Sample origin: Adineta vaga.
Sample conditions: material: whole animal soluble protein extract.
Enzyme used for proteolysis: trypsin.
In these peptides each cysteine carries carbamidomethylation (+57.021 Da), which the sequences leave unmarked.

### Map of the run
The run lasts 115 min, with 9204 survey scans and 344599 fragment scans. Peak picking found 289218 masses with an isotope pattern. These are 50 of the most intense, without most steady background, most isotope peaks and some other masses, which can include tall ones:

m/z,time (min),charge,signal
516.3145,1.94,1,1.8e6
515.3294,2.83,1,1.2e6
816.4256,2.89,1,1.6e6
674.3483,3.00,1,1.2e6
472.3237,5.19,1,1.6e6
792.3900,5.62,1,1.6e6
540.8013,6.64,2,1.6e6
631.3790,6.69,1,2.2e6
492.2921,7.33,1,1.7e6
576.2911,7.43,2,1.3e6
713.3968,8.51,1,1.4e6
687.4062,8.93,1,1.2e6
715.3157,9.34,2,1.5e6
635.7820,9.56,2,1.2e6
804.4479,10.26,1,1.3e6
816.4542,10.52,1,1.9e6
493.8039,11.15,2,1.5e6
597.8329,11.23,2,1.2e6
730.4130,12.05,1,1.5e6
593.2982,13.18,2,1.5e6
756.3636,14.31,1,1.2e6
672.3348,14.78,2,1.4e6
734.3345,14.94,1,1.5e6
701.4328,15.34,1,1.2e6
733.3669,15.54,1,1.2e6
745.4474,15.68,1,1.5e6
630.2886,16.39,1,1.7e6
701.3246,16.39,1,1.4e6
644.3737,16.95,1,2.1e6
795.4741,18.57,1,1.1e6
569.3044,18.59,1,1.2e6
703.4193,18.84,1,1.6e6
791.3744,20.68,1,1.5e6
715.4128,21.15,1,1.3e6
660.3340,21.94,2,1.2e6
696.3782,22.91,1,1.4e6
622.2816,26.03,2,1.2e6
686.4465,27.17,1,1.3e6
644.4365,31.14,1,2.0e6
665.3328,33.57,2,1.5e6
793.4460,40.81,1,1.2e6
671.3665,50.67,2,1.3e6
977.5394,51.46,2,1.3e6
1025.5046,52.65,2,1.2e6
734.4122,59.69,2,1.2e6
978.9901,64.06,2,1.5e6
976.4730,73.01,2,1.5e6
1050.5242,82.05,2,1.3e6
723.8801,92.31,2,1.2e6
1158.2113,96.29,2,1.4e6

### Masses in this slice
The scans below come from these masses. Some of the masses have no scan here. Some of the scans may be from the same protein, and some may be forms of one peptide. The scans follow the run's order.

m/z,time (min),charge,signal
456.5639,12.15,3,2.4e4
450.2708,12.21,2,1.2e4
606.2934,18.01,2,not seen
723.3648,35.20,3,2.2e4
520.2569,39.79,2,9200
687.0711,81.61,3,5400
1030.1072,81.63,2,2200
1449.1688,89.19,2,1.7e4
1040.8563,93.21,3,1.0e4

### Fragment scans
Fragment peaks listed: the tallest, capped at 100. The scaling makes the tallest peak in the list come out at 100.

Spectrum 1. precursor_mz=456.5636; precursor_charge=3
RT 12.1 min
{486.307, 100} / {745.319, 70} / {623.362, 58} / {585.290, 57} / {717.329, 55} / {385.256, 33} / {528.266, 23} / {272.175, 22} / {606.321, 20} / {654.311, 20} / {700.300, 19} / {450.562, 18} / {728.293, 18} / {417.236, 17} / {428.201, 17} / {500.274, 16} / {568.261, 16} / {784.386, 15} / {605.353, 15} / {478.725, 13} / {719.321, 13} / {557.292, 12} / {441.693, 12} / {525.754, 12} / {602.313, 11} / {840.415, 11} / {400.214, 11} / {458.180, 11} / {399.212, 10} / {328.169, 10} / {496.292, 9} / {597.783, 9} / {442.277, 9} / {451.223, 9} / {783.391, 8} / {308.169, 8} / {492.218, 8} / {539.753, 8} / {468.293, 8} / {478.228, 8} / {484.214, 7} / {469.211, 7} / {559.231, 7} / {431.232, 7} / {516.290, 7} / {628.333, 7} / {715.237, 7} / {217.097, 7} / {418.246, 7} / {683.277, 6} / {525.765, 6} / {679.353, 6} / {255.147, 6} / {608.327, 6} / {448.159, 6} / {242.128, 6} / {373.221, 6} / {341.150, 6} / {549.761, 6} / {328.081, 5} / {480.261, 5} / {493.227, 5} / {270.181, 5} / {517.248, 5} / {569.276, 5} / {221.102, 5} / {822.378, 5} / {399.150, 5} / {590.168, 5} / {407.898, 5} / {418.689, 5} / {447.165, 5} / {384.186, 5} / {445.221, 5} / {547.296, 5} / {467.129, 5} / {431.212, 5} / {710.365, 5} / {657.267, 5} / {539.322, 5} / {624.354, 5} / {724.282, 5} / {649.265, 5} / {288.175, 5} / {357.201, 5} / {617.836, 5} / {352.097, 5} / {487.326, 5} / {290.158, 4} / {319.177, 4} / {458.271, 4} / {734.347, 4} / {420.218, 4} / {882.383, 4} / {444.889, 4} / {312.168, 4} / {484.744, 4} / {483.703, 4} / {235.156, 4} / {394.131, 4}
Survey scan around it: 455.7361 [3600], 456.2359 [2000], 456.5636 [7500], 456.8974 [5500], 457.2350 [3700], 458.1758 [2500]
Peak annotations: 272.175 -> y(2) +PR | 385.256 -> y(3) +L | 486.307 -> y(4) +T | 623.362 -> y(5) +H | 783.391 -> y(6) +C | 840.415 -> y(7) +G | 484.744 -> y(8) 2+ +Q | 400.214 -> b(3) +RGW | 528.266 -> b(4) +Q | 585.290 -> b(5) +G | 745.319 -> b(6) +C | 882.383 -> b(7) +H | 441.693 -> b(7) 2+ | 492.218 -> b(8) 2+ +T | 255.147 -> y(2)-NH3 | 468.293 -> y(4)-H2O | 605.353 -> y(5)-H2O | 569.276 -> y(9)-NH3 2+ | 597.783 -> y(10)-NH3 2+ | 568.261 -> b(5)-NH3 | 728.293 -> b(6)-NH3 | 483.703 -> b(8)-NH3 2+ | 539.753 -> b(9)-H2O 2+ | 500.274 -> a(4) | 557.292 -> a(5) | 717.329 -> a(6) | 450.562 -> parent-H2O 3+
Candidate sequences:
1. RGWQGCHTLPR, very strong, 99%
From: Apple domain-containing protein (EDS130_LOCUS19988, A0A814P3E3, Adineta ricciae)

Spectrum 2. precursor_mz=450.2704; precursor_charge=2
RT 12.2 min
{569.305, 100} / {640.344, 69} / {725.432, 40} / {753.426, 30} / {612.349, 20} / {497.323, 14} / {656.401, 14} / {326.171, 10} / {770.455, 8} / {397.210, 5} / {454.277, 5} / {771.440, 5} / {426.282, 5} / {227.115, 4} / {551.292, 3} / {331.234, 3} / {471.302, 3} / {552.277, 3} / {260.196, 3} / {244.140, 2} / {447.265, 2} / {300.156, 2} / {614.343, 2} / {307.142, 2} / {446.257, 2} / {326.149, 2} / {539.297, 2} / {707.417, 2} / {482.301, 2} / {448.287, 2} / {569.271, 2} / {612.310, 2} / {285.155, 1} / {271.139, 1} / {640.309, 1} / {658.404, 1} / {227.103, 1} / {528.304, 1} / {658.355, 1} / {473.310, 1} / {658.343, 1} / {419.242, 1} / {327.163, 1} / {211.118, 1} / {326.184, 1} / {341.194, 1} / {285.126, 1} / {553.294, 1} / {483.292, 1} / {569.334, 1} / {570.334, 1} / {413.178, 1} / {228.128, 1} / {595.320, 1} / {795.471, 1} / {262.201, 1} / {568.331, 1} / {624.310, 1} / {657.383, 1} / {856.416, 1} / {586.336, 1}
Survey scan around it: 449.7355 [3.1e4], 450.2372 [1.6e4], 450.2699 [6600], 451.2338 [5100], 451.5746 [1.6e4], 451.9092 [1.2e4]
Peak annotations: 260.196 -> y(2) +LK | 331.234 -> y(3) +A | 446.257 -> y(4) +D | 656.401 -> y(6) +PI | 244.140 -> b(2) +SR | 341.194 -> b(3) +P | 454.277 -> b(4) +I | 569.305 -> b(5) +D | 285.155 -> b(5) 2+ | 640.344 -> b(6) +A | 753.426 -> b(7) +L | 795.471 -> y(7)-NH3 | 227.115 -> b(2)-NH3 | 551.292 -> b(5)-H2O | 552.277 -> b(5)-NH3 | 426.282 -> a(4) | 612.349 -> a(6) | 725.432 -> a(7) | 300.156 -> int. IDA | 326.171 -> int. PID | 397.210 -> int. PIDA
Candidate sequences:
1. SRPIDALK, very strong, 99%
From: Apple domain-containing protein (EDS130_LOCUS19988, A0A814P3E3, Adineta ricciae)

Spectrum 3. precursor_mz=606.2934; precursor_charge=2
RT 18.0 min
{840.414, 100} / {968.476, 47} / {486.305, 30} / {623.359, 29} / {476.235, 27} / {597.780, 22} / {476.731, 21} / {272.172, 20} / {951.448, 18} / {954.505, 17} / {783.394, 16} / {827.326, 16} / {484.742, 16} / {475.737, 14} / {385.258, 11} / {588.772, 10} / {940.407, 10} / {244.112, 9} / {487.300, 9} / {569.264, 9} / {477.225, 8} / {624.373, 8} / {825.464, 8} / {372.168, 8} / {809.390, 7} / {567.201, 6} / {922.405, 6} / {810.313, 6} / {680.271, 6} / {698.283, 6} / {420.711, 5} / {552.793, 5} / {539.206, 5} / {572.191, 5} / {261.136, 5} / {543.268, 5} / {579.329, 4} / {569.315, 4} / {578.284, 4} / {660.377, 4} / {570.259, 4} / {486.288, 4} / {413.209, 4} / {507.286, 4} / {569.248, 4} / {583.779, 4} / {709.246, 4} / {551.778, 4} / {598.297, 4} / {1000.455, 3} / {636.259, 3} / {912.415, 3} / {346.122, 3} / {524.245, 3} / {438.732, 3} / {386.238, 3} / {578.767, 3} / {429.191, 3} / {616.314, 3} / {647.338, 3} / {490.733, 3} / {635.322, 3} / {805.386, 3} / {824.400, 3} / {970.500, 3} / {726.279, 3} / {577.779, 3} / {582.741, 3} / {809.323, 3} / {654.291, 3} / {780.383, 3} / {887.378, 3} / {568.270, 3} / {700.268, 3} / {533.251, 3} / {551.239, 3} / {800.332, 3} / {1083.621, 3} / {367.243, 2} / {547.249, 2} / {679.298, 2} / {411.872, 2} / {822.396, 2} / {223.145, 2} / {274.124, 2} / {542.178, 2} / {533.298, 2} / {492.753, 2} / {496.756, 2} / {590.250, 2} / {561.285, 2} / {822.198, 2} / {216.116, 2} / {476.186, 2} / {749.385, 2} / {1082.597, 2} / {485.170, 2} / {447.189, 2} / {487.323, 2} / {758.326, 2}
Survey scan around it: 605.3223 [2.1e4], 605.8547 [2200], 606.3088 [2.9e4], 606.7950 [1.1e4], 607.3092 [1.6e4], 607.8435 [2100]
Relative to scan 1, this peptide measures about 156.10 Da lighter. The peaks in common include that scan's y(2), y(3), y(4), y(5), y(6), y(7) and y(8) 2+. Moved by the same mass: that scan's b(3) to 244.112 (b(2) here), b(4) to 372.168 (b(3) here), b(5) to 429.191 (b(4) here), b(7) to 726.279 (b(6) here).
Peak annotations: 272.172 -> y(2) +PR | 385.258 -> y(3) +L | 486.305 -> y(4) +T | 623.359 -> y(5) +H | 783.394 -> y(6) +C | 840.414 -> y(7) +G | 420.711 -> y(7) 2+ | 968.476 -> y(8) +Q | 484.742 -> y(8) 2+ | 577.779 -> y(9) 2+ +W | 244.112 -> b(2) +GW | 372.168 -> b(3) +Q | 429.191 -> b(4) +G | 726.279 -> b(6) +CH | 827.326 -> b(7) +T | 940.407 -> b(8) +L | 367.243 -> y(3)-H2O | 822.396 -> y(7)-H2O | 951.448 -> y(8)-NH3 | 475.737 -> y(8)-H2O 2+ | 569.264 -> y(9)-NH3 2+ | 572.191 -> b(5)-NH3 | 709.246 -> b(6)-NH3 | 809.323 -> b(7)-H2O | 922.405 -> b(8)-H2O | 216.116 -> a(2) | 698.283 -> a(6) | 912.415 -> a(8) | 597.780 -> parent-NH3 2+
Candidate sequences:
1. GWQGCHTLPR, very strong, 99%
From: Apple domain-containing protein (EDS130_LOCUS19988, A0A814P3E3, Adineta ricciae)

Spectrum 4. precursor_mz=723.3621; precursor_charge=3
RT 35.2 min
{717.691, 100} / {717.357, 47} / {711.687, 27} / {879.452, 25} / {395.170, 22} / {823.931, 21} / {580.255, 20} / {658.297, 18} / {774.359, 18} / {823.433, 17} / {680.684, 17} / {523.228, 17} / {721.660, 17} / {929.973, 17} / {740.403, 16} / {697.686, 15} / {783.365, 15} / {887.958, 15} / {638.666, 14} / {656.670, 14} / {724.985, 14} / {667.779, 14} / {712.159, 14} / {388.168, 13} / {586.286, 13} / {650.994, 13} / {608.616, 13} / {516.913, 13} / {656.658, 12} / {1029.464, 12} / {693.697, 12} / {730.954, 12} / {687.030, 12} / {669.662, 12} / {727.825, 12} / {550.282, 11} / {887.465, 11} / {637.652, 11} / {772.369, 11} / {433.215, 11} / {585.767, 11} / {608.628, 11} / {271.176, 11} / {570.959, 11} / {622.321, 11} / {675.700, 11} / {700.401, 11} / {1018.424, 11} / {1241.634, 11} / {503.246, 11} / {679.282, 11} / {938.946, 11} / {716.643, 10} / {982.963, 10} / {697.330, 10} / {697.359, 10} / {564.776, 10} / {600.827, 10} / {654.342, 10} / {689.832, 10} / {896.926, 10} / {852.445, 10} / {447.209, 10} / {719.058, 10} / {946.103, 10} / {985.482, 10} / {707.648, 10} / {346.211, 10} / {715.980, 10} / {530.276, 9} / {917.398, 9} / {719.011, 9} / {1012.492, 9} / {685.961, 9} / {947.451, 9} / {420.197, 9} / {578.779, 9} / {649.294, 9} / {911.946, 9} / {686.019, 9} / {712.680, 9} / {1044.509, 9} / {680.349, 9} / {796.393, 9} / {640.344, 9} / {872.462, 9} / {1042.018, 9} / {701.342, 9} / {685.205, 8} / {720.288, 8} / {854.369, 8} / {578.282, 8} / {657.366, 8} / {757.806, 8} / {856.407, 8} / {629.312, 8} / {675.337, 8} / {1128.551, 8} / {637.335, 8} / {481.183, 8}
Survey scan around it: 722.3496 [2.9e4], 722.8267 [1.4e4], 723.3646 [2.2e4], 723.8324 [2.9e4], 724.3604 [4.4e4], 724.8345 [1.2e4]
Peak annotations: none
Candidate sequences: no confident match

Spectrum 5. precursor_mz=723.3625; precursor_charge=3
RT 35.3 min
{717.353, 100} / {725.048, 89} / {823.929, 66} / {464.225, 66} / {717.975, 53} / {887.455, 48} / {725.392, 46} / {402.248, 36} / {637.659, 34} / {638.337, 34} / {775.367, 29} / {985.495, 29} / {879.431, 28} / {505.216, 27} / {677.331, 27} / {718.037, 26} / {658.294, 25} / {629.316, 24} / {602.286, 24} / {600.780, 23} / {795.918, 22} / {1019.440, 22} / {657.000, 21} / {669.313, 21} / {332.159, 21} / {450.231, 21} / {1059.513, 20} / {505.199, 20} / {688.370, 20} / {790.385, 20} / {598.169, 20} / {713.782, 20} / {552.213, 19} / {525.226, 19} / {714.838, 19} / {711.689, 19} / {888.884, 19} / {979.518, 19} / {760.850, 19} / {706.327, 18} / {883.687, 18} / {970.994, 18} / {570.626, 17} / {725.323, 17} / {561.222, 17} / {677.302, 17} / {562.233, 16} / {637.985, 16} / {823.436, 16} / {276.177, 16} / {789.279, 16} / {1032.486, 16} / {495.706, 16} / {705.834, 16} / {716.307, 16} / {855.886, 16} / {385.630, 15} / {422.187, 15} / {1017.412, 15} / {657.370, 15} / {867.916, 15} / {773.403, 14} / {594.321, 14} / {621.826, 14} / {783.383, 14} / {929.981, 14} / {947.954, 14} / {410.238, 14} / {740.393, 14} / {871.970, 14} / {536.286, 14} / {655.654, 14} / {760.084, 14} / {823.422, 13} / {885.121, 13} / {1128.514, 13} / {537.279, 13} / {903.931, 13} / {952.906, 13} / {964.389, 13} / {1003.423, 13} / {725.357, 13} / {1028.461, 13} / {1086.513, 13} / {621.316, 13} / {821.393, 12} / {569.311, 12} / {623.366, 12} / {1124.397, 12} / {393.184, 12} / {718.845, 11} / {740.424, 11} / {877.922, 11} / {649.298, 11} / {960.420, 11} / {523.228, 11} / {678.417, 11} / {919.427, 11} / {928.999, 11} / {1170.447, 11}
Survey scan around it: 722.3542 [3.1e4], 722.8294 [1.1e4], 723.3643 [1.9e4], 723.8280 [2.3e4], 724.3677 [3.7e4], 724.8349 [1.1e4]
Peak annotations: none
Candidate sequences: not identified

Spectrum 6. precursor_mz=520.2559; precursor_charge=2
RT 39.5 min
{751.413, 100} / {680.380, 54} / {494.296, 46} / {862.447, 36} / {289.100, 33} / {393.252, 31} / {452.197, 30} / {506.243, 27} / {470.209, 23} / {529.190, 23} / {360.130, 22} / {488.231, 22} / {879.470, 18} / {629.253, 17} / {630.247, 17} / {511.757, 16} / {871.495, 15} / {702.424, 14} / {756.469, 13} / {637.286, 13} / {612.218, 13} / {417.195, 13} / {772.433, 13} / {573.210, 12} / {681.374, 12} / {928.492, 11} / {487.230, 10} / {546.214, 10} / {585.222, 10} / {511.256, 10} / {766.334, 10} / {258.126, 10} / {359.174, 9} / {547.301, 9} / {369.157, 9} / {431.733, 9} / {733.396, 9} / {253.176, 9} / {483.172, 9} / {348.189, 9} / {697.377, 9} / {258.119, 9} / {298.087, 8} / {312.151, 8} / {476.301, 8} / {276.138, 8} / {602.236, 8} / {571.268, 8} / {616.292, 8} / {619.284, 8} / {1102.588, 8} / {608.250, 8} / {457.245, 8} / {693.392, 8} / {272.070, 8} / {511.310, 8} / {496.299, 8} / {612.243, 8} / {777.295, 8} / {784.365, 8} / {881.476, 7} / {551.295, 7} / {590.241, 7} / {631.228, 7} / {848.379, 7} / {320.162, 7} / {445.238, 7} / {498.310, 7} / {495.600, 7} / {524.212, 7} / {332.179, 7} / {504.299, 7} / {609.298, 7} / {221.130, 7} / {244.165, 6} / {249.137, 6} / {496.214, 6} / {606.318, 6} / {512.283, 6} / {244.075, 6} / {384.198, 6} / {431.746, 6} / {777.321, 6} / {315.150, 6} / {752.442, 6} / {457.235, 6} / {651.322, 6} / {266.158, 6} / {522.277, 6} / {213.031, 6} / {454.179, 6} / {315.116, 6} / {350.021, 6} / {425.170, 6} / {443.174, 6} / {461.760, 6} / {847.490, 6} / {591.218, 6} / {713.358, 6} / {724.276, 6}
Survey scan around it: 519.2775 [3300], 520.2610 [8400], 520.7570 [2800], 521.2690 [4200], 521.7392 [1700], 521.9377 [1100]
Peak annotations: 393.252 -> y(3) +FVK | 494.296 -> y(4) +T | 680.380 -> y(5) +W | 751.413 -> y(6) +A | 879.470 -> y(7) +Q | 289.100 -> b(2) +CQ | 360.130 -> b(3) +A | 546.214 -> b(4) +W | 332.179 -> y(5)-NH3 2+ | 733.396 -> y(6)-H2O | 862.447 -> y(7)-NH3 | 431.733 -> y(7)-NH3 2+ | 272.070 -> b(2)-NH3 | 529.190 -> b(4)-NH3 | 629.253 -> b(5)-H2O | 777.295 -> b(6)-NH3 | 511.256 -> parent-H2O 2+ | 348.189 -> int. TFV | 359.174 -> int. AWT | 487.230 -> int. QAWT | 506.243 -> int. AWTF
Candidate sequences:
1. CQAWTFVK, very strong, 98%
From: Apple domain-containing protein (EDS130_LOCUS19988, A0A814P3E3, Adineta ricciae)

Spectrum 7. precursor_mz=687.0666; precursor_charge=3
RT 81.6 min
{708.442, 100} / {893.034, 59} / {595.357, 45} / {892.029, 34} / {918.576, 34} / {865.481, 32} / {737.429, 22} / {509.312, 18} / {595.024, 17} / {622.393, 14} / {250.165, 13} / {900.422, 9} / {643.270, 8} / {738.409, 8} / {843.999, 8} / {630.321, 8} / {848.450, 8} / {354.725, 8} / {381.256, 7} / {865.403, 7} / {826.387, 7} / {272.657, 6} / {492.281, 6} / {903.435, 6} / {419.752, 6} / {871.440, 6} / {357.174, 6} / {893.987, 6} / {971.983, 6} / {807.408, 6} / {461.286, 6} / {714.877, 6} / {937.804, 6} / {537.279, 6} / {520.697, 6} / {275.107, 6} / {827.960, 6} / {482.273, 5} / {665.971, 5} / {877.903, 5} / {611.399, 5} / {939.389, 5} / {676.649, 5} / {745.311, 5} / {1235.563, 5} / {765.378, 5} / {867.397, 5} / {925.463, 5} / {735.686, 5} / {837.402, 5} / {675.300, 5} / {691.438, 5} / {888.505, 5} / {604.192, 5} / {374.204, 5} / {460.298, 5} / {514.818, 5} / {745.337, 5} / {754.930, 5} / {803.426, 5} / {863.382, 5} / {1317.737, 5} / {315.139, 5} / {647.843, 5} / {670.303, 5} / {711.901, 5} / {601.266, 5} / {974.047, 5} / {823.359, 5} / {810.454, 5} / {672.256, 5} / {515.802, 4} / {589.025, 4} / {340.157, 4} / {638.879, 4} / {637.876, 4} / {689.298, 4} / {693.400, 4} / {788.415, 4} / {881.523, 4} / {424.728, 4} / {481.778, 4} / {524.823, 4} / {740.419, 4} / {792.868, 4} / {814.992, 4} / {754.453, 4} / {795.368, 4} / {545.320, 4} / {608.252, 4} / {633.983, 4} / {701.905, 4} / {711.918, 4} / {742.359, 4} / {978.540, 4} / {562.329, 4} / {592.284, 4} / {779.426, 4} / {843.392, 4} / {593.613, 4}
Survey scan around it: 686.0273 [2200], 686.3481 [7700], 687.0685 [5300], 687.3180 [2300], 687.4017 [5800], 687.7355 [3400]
Peak annotations: 611.399 -> y(5) | 708.442 -> y(6) +P | 354.725 -> y(6) 2+ | 918.576 -> y(8) +PI | 637.876 -> y(11) 2+ +LDQ | 701.905 -> y(12) 2+ +Q | 814.992 -> y(14) 2+ +LI | 892.029 -> y(16) 2+ +PG | 595.024 -> y(16) 3+ | 374.204 -> b(3) +LYP | 514.818 -> y(9)-H2O 2+ | 693.400 -> y(12)-NH3 2+ | 881.523 -> b(8)-NH3 | 461.286 -> int. IPIH | 509.312 -> int. PGLIQ | 622.393 -> int. PGLIQL
Candidate sequences:
1. LYPGLIQLDQPIPIHLTK, strong, 90%
From: Angiotensin-converting enzyme (EDS130_LOCUS14914, A0A813SYU6, Adineta ricciae)

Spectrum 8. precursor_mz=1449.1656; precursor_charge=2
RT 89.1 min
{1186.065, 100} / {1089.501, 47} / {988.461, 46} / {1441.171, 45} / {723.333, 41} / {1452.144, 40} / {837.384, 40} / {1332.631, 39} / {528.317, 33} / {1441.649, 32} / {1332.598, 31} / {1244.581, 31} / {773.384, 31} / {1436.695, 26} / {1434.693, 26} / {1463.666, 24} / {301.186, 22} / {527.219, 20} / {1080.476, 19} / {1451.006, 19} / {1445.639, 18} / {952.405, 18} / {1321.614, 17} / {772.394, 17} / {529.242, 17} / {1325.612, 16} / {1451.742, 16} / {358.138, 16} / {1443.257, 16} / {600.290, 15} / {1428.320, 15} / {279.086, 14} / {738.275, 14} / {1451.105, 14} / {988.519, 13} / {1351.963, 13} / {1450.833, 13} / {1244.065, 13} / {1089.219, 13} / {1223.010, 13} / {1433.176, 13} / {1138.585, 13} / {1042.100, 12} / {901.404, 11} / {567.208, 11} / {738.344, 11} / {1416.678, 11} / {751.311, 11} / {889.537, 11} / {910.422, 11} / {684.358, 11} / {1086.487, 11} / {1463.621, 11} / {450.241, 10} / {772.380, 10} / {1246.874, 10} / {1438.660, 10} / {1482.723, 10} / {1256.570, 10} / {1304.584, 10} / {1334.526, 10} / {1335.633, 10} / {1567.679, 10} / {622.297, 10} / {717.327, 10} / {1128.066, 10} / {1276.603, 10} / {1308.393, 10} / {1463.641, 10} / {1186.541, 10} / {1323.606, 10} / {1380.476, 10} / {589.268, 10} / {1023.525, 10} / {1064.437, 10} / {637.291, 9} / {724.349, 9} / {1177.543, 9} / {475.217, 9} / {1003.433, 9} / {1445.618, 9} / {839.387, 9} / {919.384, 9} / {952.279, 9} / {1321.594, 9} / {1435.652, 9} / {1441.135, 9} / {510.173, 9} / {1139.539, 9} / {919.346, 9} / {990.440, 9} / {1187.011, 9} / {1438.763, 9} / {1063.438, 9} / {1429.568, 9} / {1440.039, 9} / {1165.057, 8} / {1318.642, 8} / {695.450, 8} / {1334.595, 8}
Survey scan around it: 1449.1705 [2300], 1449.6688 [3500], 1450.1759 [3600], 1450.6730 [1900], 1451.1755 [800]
Peak annotations: none
Candidate sequences: unidentified

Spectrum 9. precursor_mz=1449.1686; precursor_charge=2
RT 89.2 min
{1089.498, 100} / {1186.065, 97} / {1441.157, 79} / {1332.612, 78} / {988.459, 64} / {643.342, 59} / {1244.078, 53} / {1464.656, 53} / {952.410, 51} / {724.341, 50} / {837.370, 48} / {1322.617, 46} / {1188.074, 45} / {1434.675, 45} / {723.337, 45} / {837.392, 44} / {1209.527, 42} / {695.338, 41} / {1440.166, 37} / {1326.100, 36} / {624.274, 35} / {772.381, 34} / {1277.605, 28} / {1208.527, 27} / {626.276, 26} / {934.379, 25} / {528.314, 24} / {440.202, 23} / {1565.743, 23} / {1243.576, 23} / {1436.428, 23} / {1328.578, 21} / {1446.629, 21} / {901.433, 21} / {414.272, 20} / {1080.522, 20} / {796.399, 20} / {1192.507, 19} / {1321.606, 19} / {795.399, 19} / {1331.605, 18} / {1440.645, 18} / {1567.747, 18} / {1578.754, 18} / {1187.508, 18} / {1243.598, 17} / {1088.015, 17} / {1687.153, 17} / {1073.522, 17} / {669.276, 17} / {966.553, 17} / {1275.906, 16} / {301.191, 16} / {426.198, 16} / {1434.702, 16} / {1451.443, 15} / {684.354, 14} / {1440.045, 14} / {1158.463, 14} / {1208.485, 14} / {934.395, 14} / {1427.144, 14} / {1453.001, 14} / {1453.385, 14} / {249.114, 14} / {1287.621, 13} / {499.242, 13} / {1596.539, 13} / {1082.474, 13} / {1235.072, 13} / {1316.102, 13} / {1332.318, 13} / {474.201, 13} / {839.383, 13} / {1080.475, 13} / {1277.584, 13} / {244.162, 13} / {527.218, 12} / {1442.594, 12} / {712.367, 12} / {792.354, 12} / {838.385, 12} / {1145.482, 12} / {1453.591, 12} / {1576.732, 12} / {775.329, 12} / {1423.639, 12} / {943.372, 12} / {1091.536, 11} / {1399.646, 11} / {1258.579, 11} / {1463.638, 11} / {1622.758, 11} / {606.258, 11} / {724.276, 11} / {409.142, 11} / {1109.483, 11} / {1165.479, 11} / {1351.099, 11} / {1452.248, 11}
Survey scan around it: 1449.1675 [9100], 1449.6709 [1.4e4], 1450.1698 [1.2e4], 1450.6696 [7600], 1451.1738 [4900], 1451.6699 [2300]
Peak annotations: none
Candidate sequences: none found

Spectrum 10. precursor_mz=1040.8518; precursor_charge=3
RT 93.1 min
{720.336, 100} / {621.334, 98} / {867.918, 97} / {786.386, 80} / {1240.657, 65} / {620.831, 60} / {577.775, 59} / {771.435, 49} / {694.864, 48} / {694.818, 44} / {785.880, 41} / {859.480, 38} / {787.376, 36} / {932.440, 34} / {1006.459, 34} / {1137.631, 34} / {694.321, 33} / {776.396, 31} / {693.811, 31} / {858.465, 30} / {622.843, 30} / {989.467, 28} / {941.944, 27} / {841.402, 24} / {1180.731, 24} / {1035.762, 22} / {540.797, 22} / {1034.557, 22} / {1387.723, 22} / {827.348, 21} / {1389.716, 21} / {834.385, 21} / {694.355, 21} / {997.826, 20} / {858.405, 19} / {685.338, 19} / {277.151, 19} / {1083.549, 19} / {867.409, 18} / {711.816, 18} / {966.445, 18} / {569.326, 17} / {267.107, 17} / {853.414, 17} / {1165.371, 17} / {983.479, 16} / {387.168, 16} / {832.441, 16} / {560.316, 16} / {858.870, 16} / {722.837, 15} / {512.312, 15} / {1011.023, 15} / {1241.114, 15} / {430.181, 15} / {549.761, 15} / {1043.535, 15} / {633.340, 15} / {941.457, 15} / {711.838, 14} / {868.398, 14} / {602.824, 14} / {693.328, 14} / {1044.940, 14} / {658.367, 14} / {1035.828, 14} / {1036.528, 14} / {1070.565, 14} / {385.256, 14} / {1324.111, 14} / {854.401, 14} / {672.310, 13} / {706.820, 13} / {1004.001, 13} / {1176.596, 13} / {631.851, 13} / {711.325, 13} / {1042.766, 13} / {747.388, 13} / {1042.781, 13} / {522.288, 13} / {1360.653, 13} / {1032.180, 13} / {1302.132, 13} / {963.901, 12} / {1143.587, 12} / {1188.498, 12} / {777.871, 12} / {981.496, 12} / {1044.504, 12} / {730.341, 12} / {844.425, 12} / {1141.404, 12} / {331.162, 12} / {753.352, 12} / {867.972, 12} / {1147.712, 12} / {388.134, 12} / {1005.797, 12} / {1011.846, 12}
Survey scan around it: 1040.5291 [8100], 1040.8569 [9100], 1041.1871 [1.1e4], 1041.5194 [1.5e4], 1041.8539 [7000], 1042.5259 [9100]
Peak annotations: none
Candidate sequences: unknown

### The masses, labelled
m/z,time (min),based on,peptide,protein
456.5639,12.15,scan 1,RGWQGCHTLPR,Apple domain-containing protein (A0A814P3E3)
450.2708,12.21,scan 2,SRPIDALK,Apple domain-containing protein (A0A814P3E3)
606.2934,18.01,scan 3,GWQGCHTLPR,Apple domain-containing protein (A0A814P3E3)
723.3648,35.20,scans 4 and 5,unknown,-
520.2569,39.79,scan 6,CQAWTFVK,Apple domain-containing protein (A0A814P3E3)
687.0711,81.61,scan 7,LYPGLIQLDQPIPIHLTK,Angiotensin-converting enzyme (A0A813SYU6)
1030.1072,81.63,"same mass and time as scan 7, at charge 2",LYPGLIQLDQPIPIHLTK,Angiotensin-converting enzyme (A0A813SYU6)
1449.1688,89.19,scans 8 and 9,unknown,-
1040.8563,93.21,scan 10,unknown,-

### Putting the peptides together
- Scans 1, 2, 3 and 6: 4 peptides of Apple domain-containing protein (EDS130_LOCUS19988, A0A814P3E3, Adineta ricciae). These scans cover residues 293-303, 316-323 and 431-438 of its 579 residues.